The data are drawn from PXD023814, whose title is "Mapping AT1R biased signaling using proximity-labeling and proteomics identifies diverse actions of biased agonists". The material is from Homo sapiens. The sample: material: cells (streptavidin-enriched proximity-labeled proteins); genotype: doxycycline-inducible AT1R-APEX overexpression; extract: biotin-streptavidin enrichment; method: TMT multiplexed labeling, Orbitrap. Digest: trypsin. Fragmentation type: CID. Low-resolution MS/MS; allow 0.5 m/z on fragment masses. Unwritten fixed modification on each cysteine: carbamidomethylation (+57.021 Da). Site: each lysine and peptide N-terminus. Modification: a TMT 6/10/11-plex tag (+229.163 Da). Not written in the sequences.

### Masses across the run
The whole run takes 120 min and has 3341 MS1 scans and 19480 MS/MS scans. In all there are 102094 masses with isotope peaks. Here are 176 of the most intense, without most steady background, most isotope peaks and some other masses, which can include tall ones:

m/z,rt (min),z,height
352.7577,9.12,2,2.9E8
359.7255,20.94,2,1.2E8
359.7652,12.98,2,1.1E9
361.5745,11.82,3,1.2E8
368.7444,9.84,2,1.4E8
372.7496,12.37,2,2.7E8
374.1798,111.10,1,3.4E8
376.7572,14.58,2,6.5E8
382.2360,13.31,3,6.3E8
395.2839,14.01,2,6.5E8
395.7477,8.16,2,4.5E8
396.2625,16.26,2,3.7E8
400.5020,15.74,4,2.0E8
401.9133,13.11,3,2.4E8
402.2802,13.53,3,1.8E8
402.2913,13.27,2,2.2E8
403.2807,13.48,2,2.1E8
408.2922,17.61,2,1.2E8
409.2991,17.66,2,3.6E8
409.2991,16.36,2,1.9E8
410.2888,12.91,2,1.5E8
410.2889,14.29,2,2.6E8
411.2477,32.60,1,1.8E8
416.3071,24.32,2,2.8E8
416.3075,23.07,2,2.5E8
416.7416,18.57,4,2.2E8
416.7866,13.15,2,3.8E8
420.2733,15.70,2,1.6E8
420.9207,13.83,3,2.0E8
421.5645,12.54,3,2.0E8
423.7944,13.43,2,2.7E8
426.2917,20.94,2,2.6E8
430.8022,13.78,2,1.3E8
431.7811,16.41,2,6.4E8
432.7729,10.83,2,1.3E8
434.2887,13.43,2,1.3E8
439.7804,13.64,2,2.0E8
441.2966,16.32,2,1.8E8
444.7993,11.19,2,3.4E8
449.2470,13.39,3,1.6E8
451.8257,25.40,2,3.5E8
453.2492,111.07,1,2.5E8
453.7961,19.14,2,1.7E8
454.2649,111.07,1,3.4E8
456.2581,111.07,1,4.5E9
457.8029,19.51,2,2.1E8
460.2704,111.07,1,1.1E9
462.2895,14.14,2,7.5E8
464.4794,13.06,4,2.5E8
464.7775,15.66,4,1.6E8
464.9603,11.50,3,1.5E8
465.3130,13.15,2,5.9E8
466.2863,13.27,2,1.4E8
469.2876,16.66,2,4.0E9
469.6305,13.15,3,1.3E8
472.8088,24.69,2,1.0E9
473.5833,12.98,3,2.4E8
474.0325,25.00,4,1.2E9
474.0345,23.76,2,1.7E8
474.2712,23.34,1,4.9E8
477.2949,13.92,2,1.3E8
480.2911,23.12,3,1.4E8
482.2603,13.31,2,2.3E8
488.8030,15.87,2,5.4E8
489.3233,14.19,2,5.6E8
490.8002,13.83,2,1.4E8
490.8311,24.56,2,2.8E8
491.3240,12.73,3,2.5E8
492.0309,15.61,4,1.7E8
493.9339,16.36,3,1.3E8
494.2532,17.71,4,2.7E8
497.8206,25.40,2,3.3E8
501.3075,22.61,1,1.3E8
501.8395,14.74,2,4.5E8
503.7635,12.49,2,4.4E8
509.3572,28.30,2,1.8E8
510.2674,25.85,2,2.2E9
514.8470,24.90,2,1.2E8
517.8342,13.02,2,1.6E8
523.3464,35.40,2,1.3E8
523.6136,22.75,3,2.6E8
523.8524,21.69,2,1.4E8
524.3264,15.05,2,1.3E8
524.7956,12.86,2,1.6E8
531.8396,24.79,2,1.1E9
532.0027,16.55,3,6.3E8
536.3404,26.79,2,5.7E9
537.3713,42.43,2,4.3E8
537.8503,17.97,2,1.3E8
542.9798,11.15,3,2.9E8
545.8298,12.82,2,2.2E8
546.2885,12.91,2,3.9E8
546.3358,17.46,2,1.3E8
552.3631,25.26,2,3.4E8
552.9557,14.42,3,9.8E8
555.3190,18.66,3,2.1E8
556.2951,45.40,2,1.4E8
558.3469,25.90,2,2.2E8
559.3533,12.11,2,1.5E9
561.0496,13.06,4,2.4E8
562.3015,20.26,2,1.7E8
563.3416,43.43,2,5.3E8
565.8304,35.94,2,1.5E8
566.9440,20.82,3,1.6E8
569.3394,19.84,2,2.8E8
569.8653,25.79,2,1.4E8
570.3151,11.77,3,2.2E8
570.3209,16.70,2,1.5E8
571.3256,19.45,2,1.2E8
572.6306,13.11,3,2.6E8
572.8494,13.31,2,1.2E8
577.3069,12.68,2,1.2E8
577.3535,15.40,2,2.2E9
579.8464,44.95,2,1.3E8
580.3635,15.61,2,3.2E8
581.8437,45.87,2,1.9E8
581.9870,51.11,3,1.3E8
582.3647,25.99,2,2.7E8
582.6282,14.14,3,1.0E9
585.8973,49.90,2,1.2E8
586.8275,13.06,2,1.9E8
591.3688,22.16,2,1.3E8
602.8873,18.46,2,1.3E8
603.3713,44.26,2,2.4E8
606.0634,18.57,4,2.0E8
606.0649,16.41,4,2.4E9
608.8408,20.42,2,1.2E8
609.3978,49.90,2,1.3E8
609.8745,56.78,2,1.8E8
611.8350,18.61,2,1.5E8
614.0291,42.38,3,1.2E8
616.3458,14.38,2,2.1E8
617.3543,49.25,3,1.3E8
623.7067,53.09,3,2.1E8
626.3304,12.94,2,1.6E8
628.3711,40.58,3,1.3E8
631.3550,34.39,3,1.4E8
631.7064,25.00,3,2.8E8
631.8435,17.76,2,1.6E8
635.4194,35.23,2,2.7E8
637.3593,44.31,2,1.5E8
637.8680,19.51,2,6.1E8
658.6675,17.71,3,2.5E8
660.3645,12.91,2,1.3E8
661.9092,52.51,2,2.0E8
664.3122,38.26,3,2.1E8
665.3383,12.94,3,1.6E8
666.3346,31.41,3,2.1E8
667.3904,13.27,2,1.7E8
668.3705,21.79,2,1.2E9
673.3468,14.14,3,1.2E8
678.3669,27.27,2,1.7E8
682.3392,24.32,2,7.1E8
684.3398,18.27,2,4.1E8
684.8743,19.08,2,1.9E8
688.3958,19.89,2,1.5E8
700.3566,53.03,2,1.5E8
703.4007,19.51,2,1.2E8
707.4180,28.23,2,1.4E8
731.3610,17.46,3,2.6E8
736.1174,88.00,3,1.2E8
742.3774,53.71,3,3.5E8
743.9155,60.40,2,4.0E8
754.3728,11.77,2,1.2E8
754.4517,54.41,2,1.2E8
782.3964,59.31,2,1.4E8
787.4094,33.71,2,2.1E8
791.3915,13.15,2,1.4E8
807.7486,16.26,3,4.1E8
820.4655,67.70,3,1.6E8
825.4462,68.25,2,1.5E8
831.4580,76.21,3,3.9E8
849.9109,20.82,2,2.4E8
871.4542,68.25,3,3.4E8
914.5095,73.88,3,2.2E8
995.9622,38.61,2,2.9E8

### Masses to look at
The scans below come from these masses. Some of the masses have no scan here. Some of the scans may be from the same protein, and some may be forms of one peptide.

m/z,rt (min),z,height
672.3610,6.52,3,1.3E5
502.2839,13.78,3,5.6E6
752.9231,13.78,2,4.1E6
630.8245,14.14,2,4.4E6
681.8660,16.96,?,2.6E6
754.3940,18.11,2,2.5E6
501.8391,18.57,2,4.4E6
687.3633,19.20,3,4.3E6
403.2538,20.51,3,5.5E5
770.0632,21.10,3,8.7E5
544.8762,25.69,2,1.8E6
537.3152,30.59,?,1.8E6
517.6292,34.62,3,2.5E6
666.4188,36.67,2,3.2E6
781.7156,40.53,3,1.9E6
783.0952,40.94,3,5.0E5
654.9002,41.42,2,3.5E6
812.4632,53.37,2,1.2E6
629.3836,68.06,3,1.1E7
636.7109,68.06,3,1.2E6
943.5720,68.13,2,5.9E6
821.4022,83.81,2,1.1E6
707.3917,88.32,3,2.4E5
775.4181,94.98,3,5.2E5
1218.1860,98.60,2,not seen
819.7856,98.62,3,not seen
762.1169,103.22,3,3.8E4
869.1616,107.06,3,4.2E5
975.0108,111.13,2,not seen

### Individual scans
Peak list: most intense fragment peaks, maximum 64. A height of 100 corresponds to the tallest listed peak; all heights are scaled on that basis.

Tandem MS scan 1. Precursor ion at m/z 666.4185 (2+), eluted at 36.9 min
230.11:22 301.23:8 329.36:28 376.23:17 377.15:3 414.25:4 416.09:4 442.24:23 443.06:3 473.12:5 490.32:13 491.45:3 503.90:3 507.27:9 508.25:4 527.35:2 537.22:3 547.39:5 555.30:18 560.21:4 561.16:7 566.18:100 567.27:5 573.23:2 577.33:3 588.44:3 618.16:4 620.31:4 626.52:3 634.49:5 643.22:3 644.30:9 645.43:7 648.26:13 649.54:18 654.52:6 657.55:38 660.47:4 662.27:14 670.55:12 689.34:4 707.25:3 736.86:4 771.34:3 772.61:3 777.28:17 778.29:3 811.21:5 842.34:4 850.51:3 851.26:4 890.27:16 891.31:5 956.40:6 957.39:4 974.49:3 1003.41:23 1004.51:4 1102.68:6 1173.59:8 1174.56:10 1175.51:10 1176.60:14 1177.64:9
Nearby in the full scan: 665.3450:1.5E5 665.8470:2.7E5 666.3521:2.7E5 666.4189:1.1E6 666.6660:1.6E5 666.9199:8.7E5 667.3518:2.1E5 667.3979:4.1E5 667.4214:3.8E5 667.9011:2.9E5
Sequences that fit:
  VLLDTANK (confident)
Fragment ions: 301.23 = a1, 329.36 = b1, 376.23 = y1, 377.15 = y1 M+1, 414.25 = a2, 442.24 = b2, 443.06 = b2 M+1, 473.12 = y2-NH3, 490.32 = y2, 491.45 = y2 M+1, 527.35 = a3, 537.22 = b3-H2O, 555.30 = b3, 561.16 = y3, 644.30 = y4-H2O, 657.55 = precursor-H2O++, 662.27 = y4, 670.55 = b4, 771.34 = b5, 777.28 = y5, 778.29 = y5 M+1, 842.34 = b6, 890.27 = y6, 891.31 = y6 M+1, 956.40 = b7, 957.39 = b7 M+1, 1003.41 = y7, 1004.51 = y7 M+1

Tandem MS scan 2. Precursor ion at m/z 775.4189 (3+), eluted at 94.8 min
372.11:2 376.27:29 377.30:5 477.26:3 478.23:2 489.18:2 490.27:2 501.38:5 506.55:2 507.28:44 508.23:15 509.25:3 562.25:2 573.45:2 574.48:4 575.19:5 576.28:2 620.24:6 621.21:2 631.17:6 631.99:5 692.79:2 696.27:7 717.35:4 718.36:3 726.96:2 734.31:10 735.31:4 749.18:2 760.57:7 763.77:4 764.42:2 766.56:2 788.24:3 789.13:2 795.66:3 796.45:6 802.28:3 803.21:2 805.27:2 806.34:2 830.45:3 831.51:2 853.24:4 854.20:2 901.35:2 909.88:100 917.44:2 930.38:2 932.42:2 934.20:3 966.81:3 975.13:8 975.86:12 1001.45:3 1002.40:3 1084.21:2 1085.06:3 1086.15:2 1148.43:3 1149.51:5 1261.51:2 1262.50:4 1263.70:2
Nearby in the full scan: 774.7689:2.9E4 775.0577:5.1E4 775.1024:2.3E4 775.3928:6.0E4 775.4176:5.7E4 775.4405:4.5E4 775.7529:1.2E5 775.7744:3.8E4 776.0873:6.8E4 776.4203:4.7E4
Sequences that fit:
  PGTMSVQAFLEEANLMK (confident)
Fragment ions: 376.27 = y1, 377.30 = y1 M+1, 489.18 = y2-H2O, 507.28 = y2, 508.23 = y2 M+1, 620.24 = y3, 621.21 = y3 M+1, 717.35 = y4-NH3, 718.36 = y4-NH3 M+1, 734.31 = y4, 735.31 = y4 M+1, 802.28 = b6, 805.27 = y5, 909.88 = b15++, 930.38 = b7, 975.13 = b16++, 1001.45 = b8, 1148.43 = b9, 1261.51 = b10

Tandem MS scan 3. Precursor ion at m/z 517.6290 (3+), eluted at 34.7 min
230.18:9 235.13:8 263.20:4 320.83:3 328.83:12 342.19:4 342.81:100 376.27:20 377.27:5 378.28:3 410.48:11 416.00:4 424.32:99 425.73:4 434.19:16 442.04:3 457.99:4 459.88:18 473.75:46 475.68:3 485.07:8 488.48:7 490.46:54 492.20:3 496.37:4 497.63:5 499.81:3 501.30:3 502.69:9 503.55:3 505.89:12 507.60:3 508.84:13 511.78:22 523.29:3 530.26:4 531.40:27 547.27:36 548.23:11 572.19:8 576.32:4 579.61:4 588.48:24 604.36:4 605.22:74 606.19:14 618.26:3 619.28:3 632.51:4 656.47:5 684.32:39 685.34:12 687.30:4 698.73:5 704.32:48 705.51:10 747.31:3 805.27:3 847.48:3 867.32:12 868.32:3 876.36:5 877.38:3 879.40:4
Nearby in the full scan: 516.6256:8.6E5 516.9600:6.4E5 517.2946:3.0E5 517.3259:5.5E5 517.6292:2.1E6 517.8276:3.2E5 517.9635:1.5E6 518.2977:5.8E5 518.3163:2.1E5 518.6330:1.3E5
Sequences that fit:
  FGLHYVDNK (confident)
Fragment ions: 342.81 = b4++, 376.27 = y1, 424.32 = b5++, 434.19 = b2 or y5++, 473.75 = b6++, 502.69 = y6++, 511.78 = precursor-H2O+++, 531.40 = b7++, 547.27 = b3, 548.23 = b3 M+1, 588.48 = b8++, 605.22 = y3, 606.19 = y3 M+1, 684.32 = b4, 685.34 = b4 M+1, 704.32 = y4, 705.51 = y4 M+1, 847.48 = b5, 867.32 = y5, 868.32 = y5 M+1

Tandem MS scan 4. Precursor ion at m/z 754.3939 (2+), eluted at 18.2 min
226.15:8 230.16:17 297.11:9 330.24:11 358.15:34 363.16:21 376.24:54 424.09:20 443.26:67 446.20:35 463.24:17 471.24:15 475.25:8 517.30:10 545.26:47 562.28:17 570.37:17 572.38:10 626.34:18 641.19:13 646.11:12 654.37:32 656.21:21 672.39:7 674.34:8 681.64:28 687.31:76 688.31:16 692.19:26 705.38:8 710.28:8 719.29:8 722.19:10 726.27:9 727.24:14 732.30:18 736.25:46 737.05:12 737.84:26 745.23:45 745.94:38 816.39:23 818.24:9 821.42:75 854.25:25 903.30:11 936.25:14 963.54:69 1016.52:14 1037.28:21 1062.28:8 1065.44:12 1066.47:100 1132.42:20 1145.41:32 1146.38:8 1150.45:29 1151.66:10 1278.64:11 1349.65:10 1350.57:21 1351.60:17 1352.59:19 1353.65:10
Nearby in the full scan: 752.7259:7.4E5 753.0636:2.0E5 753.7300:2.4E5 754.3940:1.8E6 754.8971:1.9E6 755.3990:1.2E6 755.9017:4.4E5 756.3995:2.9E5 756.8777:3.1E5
Sequences that fit:
  QITDESLESTR (confident)
Fragment ions: 330.24 = a1, 358.15 = b1, 363.16 = y3, 443.26 = a2, 471.24 = b2, 475.25 = y4-NH3, 572.38 = b3, 674.34 = y6-H2O, 687.31 = b4, 688.31 = b4 M+1, 692.19 = y6, 745.23 = precursor-H2O++, 816.39 = b5, 821.42 = y7, 903.30 = b6, 936.25 = y8, 1016.52 = b7, 1037.28 = y9, 1145.41 = b8, 1146.38 = b8 M+1, 1150.45 = y10

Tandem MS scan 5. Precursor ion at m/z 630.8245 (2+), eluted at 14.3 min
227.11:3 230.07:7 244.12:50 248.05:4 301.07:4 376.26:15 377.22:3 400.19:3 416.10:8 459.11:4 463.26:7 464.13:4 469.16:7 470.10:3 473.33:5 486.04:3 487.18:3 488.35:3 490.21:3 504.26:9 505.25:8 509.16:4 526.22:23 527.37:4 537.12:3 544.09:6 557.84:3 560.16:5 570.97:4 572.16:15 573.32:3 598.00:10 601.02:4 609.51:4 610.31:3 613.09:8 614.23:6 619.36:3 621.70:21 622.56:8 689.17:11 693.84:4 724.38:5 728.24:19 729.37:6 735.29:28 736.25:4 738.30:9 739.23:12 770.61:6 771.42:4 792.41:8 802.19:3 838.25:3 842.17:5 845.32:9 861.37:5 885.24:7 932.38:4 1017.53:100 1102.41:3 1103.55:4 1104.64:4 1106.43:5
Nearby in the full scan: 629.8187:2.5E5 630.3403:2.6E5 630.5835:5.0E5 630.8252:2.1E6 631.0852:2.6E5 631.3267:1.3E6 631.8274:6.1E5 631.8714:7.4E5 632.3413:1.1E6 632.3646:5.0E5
Sequences that fit:
  QDVYGPQPQ (confident)
Fragment ions: 227.11 = y2-NH3, 244.12 = y2, 469.16 = y4, 470.10 = y4 M+1, 473.33 = b2, 509.16 = y5-NH3, 526.22 = y5, 527.37 = y5 M+1, 572.16 = b3, 573.32 = b3 M+1, 621.70 = precursor-H2O++, 689.17 = y6, 735.29 = b4, 736.25 = b4 M+1, 792.41 = b5, 1017.53 = b7

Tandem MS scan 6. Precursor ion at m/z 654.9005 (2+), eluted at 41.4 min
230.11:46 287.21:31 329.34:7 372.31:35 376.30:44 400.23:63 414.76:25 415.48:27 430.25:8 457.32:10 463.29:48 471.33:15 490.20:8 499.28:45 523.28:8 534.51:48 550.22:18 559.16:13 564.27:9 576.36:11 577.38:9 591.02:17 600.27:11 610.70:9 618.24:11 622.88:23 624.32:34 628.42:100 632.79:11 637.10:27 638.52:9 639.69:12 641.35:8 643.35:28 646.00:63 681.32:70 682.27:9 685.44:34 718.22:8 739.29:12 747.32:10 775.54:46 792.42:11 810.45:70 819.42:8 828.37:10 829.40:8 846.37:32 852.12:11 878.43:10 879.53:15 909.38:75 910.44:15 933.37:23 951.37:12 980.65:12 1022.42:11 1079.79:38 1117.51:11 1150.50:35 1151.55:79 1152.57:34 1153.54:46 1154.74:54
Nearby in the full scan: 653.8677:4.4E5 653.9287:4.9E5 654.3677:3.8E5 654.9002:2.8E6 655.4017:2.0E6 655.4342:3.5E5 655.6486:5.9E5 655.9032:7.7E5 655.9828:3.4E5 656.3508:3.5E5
Sequences that fit:
  GIVEFASK (probable)
Fragment ions: 287.21 = b1, 372.31 = a2, 376.30 = y1, 400.23 = b2, 463.29 = y2, 471.33 = a3, 499.28 = b3, 534.51 = y3, 628.42 = b4, 646.00 = precursor-H2O++, 681.32 = y4, 682.27 = y4 M+1, 775.54 = b5, 792.42 = y5-H2O, 810.45 = y5, 846.37 = b6, 909.38 = y6, 910.44 = y6 M+1, 933.37 = b7

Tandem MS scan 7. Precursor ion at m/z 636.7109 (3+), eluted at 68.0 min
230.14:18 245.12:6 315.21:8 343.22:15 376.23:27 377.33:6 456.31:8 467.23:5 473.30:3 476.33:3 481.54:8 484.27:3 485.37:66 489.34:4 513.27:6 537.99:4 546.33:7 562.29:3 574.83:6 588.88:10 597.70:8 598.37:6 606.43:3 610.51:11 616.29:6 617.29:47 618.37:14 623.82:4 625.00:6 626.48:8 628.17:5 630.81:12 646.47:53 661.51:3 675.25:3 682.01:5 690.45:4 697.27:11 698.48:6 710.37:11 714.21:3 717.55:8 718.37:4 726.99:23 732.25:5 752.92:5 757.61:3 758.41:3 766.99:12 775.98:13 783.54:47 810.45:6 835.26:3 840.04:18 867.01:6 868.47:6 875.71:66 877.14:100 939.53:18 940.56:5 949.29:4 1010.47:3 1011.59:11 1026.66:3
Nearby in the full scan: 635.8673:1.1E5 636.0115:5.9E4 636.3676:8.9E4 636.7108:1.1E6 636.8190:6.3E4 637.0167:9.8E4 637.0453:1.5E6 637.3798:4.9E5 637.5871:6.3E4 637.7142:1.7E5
Sequences that fit:
  ILGLAIESQDAGIK and a sodium ion in place of a proton (+21.982 Da), position not fixed by the fragments (probable)
Fragment ions: 245.12 = y2++, 315.21 = a1, 343.22 = b1, 376.23 = y1, 377.33 = y1 M+1, 456.31 = b2, 485.37 = y7++ or a3, 489.34 = y2, 513.27 = b3, 546.33 = y3, 606.43 = y9++, 617.29 = y4, 618.37 = y4 M+1, 626.48 = b4, 630.81 = precursor-H2O+++, 646.47 = b10++, 710.37 = b12++, 726.99 = y12++, 766.99 = b13++, 783.54 = y13++, 810.45 = b6, 939.53 = b7, 940.56 = b7 M+1, 1026.66 = b8

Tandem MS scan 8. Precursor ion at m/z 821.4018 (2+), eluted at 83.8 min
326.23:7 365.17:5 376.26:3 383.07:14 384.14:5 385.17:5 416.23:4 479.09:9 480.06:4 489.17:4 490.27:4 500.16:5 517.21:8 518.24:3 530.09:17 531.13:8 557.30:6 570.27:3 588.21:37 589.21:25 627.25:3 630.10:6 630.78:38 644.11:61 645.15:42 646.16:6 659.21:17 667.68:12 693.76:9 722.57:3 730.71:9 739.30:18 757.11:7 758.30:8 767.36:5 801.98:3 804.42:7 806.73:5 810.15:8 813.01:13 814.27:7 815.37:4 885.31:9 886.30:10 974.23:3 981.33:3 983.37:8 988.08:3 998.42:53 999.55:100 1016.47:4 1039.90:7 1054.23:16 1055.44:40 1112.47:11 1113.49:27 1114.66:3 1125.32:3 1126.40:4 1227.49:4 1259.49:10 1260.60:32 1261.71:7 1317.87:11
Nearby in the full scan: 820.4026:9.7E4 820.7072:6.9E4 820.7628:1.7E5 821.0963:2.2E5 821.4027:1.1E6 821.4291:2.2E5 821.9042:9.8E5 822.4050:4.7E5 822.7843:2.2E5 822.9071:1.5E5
Sequences that fit:
  WTAPEAINFGCF (confident)
Fragment ions: 383.07 = y3, 384.14 = y3 M+1, 416.23 = b1, 489.17 = a2, 517.21 = b2, 518.24 = b2 M+1, 530.09 = y4, 531.13 = y4 M+1, 570.27 = b3-H2O, 588.21 = b3, 644.11 = y5, 814.27 = b5, 815.37 = b5 M+1, 885.31 = b6, 998.42 = b7, 1054.23 = y9, 1112.47 = b8, 1125.32 = y10, 1259.49 = b9

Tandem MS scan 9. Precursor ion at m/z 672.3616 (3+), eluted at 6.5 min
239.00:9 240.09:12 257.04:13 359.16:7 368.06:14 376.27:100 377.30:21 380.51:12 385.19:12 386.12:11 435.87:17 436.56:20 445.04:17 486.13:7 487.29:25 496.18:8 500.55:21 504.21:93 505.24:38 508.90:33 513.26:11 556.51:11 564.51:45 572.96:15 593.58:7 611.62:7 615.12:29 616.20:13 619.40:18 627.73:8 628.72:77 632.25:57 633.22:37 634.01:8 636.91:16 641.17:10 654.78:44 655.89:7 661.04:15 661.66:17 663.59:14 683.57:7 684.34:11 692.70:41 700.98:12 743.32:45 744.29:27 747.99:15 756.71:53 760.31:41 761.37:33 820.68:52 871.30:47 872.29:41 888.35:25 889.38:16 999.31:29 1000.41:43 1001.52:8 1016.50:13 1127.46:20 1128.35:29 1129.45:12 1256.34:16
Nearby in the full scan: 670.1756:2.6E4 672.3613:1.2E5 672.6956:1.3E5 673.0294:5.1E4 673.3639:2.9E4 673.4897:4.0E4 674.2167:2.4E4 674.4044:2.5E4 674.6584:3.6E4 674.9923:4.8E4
Sequences that fit:
  EQQQQQQQQQQK (confident)
Fragment ions: 376.27 = y1, 377.30 = y1 M+1, 486.13 = y2-H2O, 504.21 = y2, 505.24 = y2 M+1, 508.90 = y6++, 564.51 = b7++, 572.96 = y7++, 615.12 = b3, 616.20 = b3 M+1, 619.40 = b8-H2O++, 627.73 = y8-H2O++, 628.72 = b8++, 632.25 = y3, 636.91 = y8++, 692.70 = b9++, 700.98 = y9++, 743.32 = b4, 744.29 = b4 M+1, 756.71 = b10++, 760.31 = y4, 820.68 = b11++, 871.30 = b5, 888.35 = y5, 889.38 = y5 M+1, 999.31 = b6, 1016.50 = y6, 1127.46 = b7

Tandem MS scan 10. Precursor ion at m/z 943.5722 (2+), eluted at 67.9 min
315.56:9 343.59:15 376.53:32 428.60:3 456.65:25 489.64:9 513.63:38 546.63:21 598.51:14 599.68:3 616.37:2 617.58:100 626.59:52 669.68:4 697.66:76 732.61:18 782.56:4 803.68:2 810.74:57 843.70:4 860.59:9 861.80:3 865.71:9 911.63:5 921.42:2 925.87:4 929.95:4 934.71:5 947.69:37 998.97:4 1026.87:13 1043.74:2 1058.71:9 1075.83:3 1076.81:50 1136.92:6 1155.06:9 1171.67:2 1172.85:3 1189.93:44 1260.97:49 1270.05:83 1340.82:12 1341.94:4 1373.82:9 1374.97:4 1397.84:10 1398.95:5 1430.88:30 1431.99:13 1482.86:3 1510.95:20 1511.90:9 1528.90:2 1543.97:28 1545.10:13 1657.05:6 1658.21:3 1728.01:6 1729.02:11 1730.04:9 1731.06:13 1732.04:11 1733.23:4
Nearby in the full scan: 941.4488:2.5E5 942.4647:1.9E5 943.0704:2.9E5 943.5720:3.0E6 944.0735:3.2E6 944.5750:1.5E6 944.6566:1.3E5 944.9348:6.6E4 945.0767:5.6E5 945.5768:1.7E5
Against scan 7, the neutral mass is about 21.98 Da lighter. Shared peaks include scan 7's b3, b4, b6, b8, y1, y2, y3 and y4.
Sequences that fit:
  ILGLAIESQDAGIK (confident)
Fragment ions: 315.56 = a1, 343.59 = b1, 376.53 = y1, 428.60 = a2, 456.65 = b2, 489.64 = y2, 513.63 = b3, 546.63 = y3, 598.51 = a4, 617.58 = y4, 626.59 = b4, 669.68 = a5, 697.66 = b5, 732.61 = y5, 810.74 = b6, 843.70 = y6-NH3, 860.59 = y6, 934.71 = precursor-H2O++, 947.69 = y7, 998.97 = a8, 1026.87 = b8, 1058.71 = y8-H2O, 1076.81 = y8, 1136.92 = b9-H2O, 1155.06 = b9, 1172.85 = y9-NH3, 1189.93 = y9, 1260.97 = y10, 1270.05 = b10, 1340.82 = b11, 1341.94 = b11 M+1, 1373.82 = y11, 1374.97 = y11 M+1, 1397.84 = b12, 1398.95 = b12 M+1, 1430.88 = y12, 1431.99 = y12 M+1, 1510.95 = b13, 1511.90 = b13 M+1, 1543.97 = y13, 1545.10 = y13 M+1

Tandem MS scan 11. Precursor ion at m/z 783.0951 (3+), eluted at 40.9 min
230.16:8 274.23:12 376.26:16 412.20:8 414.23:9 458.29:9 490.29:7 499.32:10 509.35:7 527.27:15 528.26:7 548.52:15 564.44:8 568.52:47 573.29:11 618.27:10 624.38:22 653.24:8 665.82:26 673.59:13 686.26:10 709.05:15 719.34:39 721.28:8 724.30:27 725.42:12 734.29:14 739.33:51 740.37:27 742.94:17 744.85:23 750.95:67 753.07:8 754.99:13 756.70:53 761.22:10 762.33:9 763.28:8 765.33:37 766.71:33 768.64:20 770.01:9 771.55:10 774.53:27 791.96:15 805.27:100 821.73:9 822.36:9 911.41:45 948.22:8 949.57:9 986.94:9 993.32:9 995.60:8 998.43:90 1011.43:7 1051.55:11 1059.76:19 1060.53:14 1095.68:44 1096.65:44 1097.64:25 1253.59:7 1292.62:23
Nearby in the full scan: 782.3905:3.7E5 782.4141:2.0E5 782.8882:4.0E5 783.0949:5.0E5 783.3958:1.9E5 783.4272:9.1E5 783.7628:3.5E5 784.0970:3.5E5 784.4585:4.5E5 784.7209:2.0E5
Sequences that fit:
  PSLPDLSRPNTTSSTGMK (confident)
Fragment ions: 376.26 = y1, 414.23 = b2, 490.29 = y2-NH3, 499.32 = a3 or y12+++, 509.35 = b3-H2O, 527.27 = b3, 548.52 = b8++, 564.44 = y3, 624.38 = b4, 721.28 = b5-H2O, 739.33 = b5, 740.37 = b5 M+1, 754.99 = b12++, 805.27 = y13++, 822.36 = y6-NH3, 911.41 = y15++, 986.94 = b17++, 1011.43 = y17++, 1095.68 = b8

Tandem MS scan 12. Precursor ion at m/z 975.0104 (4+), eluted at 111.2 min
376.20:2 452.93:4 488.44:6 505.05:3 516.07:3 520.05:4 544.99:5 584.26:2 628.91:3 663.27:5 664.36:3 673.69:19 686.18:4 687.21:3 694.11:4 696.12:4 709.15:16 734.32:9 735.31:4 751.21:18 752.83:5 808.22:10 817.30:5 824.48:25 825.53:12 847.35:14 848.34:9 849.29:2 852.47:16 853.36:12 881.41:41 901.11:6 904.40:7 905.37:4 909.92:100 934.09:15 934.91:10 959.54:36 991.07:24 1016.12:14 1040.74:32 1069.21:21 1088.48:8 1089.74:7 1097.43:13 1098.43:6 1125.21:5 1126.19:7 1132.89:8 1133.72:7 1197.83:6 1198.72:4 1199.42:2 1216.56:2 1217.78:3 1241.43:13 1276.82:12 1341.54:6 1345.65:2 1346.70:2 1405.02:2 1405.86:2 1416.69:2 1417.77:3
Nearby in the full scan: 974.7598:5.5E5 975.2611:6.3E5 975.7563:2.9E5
Sequences that fit:
  FQSAAIGALQEASEAYLVGLFEDTN(+0.98)LCAIHAK (likely)
Fragment ions: 376.20 = y1, 505.05 = b2, 584.26 = y3, 663.27 = b4, 664.36 = b4 M+1, 734.32 = b5, 735.31 = b5 M+1, 751.21 = y11++ or y5-NH3, 847.35 = b6, 848.34 = b6 M+1, 852.47 = b15++, 881.41 = y13++, 904.40 = b7, 905.37 = b7 M+1, 909.92 = y14++, 934.09 = b16++, 959.54 = y15++, 1016.12 = y16++, 1088.48 = b9, 1097.43 = y17++, 1132.89 = y18++, 1216.56 = b10, 1241.43 = y20++, 1276.82 = y21++, 1345.65 = b11, 1346.70 = b11 M+1, 1405.02 = y23++, 1416.69 = b12

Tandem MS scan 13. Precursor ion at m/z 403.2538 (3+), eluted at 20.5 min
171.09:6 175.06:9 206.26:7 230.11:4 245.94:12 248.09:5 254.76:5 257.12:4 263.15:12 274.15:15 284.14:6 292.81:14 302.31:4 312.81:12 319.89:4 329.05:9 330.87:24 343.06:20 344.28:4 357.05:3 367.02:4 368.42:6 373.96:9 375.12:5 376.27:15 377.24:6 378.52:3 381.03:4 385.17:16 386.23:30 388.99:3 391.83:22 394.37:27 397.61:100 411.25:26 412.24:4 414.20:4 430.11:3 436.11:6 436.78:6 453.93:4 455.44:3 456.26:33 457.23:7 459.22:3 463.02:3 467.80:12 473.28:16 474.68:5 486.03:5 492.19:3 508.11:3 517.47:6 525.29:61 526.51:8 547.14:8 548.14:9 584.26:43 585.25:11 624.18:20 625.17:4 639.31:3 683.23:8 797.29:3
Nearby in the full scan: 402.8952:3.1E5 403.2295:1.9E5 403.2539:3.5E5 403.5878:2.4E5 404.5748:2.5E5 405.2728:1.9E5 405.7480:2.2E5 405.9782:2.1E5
Sequences that fit:
  LLQVNHVR (confident)
Fragment ions: 175.06 = y1, 263.15 = y4++, 274.15 = y2, 292.81 = b3++, 312.81 = y5++, 343.06 = b1, 397.61 = precursor-H2O+++, 411.25 = y3, 412.24 = y3 M+1, 456.26 = b2, 457.23 = b2 M+1, 467.80 = b6++, 525.29 = y4, 584.26 = b3, 585.25 = b3 M+1, 624.18 = y5, 625.17 = y5 M+1, 683.23 = b4

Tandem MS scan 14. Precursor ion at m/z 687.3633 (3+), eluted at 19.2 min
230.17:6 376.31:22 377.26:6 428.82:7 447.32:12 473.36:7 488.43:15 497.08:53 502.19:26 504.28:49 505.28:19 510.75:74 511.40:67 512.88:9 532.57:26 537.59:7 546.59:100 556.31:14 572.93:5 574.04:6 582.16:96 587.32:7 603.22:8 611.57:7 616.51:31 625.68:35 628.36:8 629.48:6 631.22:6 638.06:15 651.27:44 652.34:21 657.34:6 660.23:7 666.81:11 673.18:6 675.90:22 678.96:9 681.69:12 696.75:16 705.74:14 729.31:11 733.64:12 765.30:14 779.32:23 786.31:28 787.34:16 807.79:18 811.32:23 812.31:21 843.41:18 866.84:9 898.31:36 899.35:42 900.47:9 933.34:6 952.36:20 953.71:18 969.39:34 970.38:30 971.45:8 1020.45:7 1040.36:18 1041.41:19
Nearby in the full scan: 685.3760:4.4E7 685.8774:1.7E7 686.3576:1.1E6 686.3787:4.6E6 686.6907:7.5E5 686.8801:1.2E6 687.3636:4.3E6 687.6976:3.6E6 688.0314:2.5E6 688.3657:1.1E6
Sequences that fit:
  VANNTGPHAASCFGAK (confident)
Fragment ions: 376.31 = y1, 377.26 = y1 M+1, 447.32 = y2, 502.19 = b8-NH3++ or b8-H2O++, 504.28 = y3, 505.28 = y3 M+1, 510.75 = b8++, 546.59 = b9++, 582.16 = b10++, 625.68 = b11++, 628.36 = b4, 638.06 = y10++, 651.27 = y4, 652.34 = y4 M+1, 657.34 = y11-H2O++, 666.81 = y11++, 696.75 = b12-NH3++ or b12-H2O++, 705.74 = b12++, 729.31 = b5, 779.32 = b13++, 786.31 = b6, 787.34 = b6 M+1, 807.79 = b14++, 811.32 = y5, 866.84 = y15++, 898.31 = y6, 952.36 = y7-NH3, 969.39 = y7, 1020.45 = b8, 1040.36 = y8

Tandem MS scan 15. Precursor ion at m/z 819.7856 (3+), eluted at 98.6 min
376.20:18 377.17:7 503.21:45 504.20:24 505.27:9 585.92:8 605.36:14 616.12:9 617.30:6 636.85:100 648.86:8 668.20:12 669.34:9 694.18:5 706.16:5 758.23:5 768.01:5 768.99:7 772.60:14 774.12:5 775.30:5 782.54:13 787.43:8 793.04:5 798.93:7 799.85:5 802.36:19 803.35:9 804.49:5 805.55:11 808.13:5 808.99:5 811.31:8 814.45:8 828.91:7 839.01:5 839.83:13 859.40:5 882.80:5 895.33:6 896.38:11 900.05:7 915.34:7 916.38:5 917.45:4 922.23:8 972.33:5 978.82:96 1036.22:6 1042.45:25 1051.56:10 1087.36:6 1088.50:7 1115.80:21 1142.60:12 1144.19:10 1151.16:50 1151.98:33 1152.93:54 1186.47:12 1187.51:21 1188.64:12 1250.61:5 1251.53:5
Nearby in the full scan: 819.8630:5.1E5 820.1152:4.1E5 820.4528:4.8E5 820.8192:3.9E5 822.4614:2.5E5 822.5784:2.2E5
Sequences that fit: unknown

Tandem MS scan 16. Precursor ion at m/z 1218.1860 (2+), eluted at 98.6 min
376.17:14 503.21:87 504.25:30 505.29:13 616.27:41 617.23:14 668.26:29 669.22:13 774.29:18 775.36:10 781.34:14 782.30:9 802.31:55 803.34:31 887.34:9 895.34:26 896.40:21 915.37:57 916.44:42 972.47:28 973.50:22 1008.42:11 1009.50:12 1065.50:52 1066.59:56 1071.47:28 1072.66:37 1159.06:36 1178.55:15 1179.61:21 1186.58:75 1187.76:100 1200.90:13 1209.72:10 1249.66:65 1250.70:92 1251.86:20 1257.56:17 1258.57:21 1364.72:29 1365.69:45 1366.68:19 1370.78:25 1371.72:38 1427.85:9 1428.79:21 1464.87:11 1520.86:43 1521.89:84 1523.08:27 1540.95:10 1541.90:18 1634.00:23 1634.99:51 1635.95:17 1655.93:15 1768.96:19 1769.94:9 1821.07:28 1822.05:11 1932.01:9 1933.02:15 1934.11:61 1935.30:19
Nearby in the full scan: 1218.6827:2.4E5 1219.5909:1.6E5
Sequences that fit:
  GTDLWLGVDALGLNIYEK (confident)
Fragment ions: 376.17 = y1, 503.21 = b3, 504.25 = b3 M+1, 505.29 = y2, 616.27 = b4, 617.23 = b4 M+1, 668.26 = y3, 669.22 = y3 M+1, 774.29 = a5, 781.34 = y4, 802.31 = b5, 803.34 = b5 M+1, 895.34 = y5, 915.37 = b6, 916.44 = b6 M+1, 972.47 = b7, 973.50 = b7 M+1, 1008.42 = y6, 1065.50 = y7, 1071.47 = b8, 1178.55 = y8, 1186.58 = b9, 1249.66 = y9, 1257.56 = b10, 1364.72 = y10, 1370.78 = b11, 1427.85 = b12, 1520.86 = y12, 1634.00 = y13, 1933.02 = y15

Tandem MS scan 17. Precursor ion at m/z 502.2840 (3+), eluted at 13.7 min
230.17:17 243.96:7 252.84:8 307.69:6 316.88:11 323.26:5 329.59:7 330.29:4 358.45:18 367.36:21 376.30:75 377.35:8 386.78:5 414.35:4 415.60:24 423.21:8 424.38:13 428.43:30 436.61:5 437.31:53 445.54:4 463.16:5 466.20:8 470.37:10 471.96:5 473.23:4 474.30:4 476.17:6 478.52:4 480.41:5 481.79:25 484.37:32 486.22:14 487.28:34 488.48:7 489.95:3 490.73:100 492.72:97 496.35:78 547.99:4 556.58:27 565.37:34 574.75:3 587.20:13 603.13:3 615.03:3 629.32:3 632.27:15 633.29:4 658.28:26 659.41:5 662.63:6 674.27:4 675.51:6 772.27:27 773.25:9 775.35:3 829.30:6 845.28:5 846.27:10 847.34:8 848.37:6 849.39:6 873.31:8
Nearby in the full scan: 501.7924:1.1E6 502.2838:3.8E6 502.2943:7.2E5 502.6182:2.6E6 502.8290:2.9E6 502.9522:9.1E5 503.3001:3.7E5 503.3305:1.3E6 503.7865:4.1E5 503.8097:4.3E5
Sequences that fit:
  DELANTQQK (confident)
Fragment ions: 252.84 = y2++, 316.88 = y3++, 329.59 = b4++, 367.36 = y4++, 376.30 = y1, 377.35 = y1 M+1, 415.60 = y5-NH3++ or y5-H2O++, 424.38 = y5++, 437.31 = b6++, 486.22 = y2-H2O, 496.35 = precursor-H2O+++, 565.37 = b8++, 587.20 = b3, 632.27 = y3, 633.29 = y3 M+1, 658.28 = b4, 659.41 = b4 M+1, 772.27 = b5, 773.25 = b5 M+1, 873.31 = b6

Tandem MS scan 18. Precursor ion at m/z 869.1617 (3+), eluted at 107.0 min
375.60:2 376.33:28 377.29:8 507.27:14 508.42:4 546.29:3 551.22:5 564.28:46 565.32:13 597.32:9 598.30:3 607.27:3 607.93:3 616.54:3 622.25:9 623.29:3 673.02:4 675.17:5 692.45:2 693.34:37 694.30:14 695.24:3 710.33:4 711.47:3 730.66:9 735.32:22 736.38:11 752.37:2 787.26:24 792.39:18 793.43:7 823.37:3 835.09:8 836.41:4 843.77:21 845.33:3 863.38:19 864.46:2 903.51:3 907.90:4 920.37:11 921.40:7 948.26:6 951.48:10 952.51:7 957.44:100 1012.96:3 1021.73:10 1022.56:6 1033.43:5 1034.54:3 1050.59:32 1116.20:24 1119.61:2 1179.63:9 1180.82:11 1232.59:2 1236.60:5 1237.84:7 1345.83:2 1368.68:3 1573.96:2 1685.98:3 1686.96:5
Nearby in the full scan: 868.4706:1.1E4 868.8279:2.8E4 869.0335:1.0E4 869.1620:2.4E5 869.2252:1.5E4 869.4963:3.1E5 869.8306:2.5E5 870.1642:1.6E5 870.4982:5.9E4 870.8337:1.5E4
Sequences that fit:
  FSSALQPGTLLDLLQVEGMK (confident)
Fragment ions: 376.33 = y1, 507.27 = y2, 508.42 = y2 M+1, 546.29 = y3-H2O, 551.22 = b3, 564.28 = y3, 565.32 = y3 M+1, 607.27 = b10-H2O++, 616.54 = b10++, 622.25 = b4, 623.29 = b4 M+1, 673.02 = b11++, 693.34 = y4, 694.30 = y4 M+1, 730.66 = b12++, 735.32 = b5, 736.38 = b5 M+1, 787.26 = b13++, 792.39 = y5, 793.43 = y5 M+1, 823.37 = y13++, 843.77 = b14++, 845.33 = b6-H2O, 863.38 = b6, 864.46 = b6 M+1, 903.51 = y6-NH3, 920.37 = y6, 921.40 = y6 M+1, 957.44 = b16++, 1021.73 = b17++, 1033.43 = y7, 1034.54 = y7 M+1, 1685.98 = b14

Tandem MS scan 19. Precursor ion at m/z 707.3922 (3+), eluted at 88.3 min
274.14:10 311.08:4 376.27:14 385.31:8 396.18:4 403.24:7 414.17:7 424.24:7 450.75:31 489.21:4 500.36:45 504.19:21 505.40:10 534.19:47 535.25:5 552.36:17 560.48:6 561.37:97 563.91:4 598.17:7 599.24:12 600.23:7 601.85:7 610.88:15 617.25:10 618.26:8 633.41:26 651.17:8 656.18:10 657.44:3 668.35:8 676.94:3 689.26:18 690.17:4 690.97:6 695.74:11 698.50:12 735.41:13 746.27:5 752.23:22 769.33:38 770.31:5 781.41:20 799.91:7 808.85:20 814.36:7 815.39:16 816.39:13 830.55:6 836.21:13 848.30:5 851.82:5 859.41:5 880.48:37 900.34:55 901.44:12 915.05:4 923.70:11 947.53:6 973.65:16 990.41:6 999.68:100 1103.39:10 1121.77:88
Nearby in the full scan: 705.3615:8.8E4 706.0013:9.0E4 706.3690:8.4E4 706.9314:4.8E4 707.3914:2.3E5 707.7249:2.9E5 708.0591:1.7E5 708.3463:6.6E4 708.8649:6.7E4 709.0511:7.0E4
Sequences that fit:
  ILEALMVPTSQGFTEVR (confident)
Fragment ions: 274.14 = y2, 385.31 = b5++ or y3-H2O, 403.24 = y3, 450.75 = b6++, 500.36 = b7++, 504.19 = y4, 552.36 = y10-H2O++, 561.37 = y10++, 599.24 = b9++, 610.88 = y11++, 651.17 = y5, 656.18 = b4, 735.41 = b12++, 769.33 = b5, 770.31 = b5 M+1, 799.91 = b13-H2O++, 808.85 = b13++, 836.21 = y7, 859.41 = b14++, 880.48 = y16-H2O++, 900.34 = b6, 901.44 = b6 M+1, 915.05 = b15-H2O++, 973.65 = b16++, 999.68 = b7, 1103.39 = y10-H2O

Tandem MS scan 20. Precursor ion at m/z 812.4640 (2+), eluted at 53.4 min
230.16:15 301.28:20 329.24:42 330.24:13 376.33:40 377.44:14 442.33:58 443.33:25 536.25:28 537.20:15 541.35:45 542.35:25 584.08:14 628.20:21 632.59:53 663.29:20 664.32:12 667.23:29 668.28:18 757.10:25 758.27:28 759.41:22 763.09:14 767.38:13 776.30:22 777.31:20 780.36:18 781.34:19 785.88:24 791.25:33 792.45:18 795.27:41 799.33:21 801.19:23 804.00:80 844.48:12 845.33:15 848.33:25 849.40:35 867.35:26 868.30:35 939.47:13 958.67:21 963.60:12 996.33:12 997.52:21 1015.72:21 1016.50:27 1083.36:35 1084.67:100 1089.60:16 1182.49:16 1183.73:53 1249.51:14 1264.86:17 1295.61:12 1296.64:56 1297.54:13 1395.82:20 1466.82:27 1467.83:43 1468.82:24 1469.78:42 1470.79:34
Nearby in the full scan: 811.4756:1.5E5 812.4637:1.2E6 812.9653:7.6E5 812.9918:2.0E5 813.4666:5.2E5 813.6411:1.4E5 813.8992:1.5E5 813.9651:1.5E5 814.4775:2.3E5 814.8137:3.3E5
Sequences that fit:
  VLVSESLMCK (confident)
Fragment ions: 301.28 = a1, 329.24 = b1, 376.33 = y1, 377.44 = y1 M+1, 442.33 = b2, 536.25 = y2, 541.35 = b3, 628.20 = b4, 667.23 = y3, 780.36 = y4, 844.48 = b6, 867.35 = y5, 939.47 = b7-H2O, 996.33 = y6, 1083.36 = y7, 1182.49 = y8, 1295.61 = y9

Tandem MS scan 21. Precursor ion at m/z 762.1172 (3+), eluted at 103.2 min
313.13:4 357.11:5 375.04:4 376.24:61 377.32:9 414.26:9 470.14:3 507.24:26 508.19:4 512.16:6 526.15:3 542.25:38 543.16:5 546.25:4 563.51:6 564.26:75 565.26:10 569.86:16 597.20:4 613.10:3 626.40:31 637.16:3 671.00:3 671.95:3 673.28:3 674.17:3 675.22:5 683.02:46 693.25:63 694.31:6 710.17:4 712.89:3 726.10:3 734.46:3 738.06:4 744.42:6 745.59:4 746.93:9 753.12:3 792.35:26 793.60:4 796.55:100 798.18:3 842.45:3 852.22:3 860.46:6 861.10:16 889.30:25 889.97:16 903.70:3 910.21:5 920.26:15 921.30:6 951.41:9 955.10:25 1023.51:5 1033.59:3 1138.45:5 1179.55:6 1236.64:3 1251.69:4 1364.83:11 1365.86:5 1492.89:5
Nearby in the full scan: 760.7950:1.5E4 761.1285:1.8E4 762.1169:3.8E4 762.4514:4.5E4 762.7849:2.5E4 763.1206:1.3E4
Relative to scan 18, the neutral mass is about 321.13 Da lighter. Shared peaks include scan 18's y1, y2, y3, y4, y5, y6 and y7. Moved by the same mass, divided by the ion's charge: that scan's b5 to 414.26 (b2 here), b6 to 542.25 (b3 here), b11++ to 512.16 (b8++ here), b12++ to 569.86 (b9++ here), b13++ to 626.40 (b10++ here).
Sequences that fit:
  ALQPGTLLDLLQVEGMK (confident)
Fragment ions: 376.24 = y1, 377.32 = y1 M+1, 414.26 = b2, 507.24 = y2, 508.19 = y2 M+1, 512.16 = b8++, 542.25 = b3, 543.16 = b3 M+1, 546.25 = y3-H2O, 564.26 = y3, 565.26 = y3 M+1, 569.86 = b9++, 626.40 = b10++, 675.22 = y4-H2O, 683.02 = b11++, 693.25 = y4, 694.31 = y4 M+1, 738.06 = b12-H2O++, 744.42 = y11++, 746.93 = b12++, 792.35 = y5, 796.55 = b13++, 861.10 = b14++, 889.30 = b15++, 920.26 = y6, 921.30 = y6 M+1, 955.10 = b16++, 1023.51 = b8, 1033.59 = y7, 1138.45 = b9, 1251.69 = b10, 1364.83 = b11, 1365.86 = b11 M+1, 1492.89 = b12

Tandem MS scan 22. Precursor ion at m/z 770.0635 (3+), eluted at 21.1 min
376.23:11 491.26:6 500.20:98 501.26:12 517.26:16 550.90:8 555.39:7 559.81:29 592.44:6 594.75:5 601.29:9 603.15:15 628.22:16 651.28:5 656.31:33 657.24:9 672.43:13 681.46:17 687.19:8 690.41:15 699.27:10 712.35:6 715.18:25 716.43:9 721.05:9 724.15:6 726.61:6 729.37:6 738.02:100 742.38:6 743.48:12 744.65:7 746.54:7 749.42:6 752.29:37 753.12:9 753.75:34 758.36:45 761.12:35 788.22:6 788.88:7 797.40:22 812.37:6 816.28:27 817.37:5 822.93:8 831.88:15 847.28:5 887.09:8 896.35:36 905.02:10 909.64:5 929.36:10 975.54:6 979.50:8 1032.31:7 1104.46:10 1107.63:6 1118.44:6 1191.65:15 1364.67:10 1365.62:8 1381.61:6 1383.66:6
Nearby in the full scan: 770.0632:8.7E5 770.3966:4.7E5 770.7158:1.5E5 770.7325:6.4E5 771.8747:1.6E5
Sequences that fit:
  PVETPPEQNGTLTSQPNNR (confident)
Fragment ions: 500.20 = y4, 501.26 = y4 M+1, 555.39 = b3, 601.29 = y11++, 628.22 = y5, 656.31 = b4, 657.24 = b4 M+1, 681.46 = b11-H2O++, 690.41 = b11++, 715.18 = y6, 738.02 = b12-H2O++, 797.40 = b13++, 816.28 = y7, 817.37 = y7 M+1, 831.88 = b14-H2O++, 896.35 = b15-H2O++, 905.02 = b15++, 929.36 = y8, 979.50 = b7, 1107.63 = b8

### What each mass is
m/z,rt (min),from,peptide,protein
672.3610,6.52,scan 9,EQQQQQQQQQQK,TFCP2 (or a close relative)
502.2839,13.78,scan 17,DELANTQQK,KLC1
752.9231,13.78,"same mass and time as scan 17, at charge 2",DELANTQQK,KLC1
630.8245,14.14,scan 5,QDVYGPQPQ,CTNND1
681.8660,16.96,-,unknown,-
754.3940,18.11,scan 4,QITDESLESTR,SNAP23
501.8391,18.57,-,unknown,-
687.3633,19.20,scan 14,VANNTGPHAASCFGAK,CTNND1
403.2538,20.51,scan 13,LLQVNHVR,GRIP1
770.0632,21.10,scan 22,PVETPPEQNGTLTSQPNNR,SNAP29
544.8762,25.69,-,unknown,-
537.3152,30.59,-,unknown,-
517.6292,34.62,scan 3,FGLHYVDNK,EZR
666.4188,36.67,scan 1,VLLDTANK,ASNS
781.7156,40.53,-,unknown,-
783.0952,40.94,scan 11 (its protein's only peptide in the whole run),PSLPDLSRPNTTSSTGMK,WIPF2 (rests on one peptide)
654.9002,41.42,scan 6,GIVEFASK,-
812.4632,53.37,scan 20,VLVSESLMCK,LYN
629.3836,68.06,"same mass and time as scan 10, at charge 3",ILGLAIESQDAGIK,SNAP23
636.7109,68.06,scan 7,"ILGLAIESQDAGIK and a sodium ion in place of a proton (+21.982 Da), position not fixed by the fragments",SNAP23
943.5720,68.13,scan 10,ILGLAIESQDAGIK,SNAP23
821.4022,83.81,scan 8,WTAPEAINFGCF,LYN
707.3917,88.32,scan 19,ILEALMVPTSQGFTEVR,NIBAN2
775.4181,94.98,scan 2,PGTMSVQAFLEEANLMK,LYN
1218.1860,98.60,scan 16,GTDLWLGVDALGLNIYEK,EZR
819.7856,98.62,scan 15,unknown,-
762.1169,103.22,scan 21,ALQPGTLLDLLQVEGMK,VPS37C
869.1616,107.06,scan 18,FSSALQPGTLLDLLQVEGMK,VPS37C
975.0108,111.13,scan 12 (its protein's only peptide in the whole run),FQSAAIGALQEASEAYLVGLFEDTN(+0.98)LCAIHAK (uncertain),"H3-3A, if the peptide is right (rests on one peptide)"

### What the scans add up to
- Scans 2, 8 and 20: 3 peptides of Tyrosine-protein kinase Lyn (LYN, P07948). These scans cover residues 279-295, 373-382 and 409-420 of its 512 residues.
- Scans 3 and 16: 2 peptides of Ezrin (EZR, P15311). These scans cover residues 45-53 and 213-230 of its 586 residues.
- Scans 4, 7 and 10: 2 peptides of Synaptosomal-associated protein 23 (SNAP23, O00161). These scans cover residues 15-25 and 27-40 of its 211 residues.
- Scans 5 and 14: 2 peptides of Catenin delta-1 (CTNND1, O60716). These scans cover residues 254-262 and 607-622 of its 968 residues.
- Scans 18 and 21: 2 peptides of Vacuolar protein sorting-associated protein 37C (VPS37C, A5D8V6). These scans cover residues 91-110 of its 355 residues.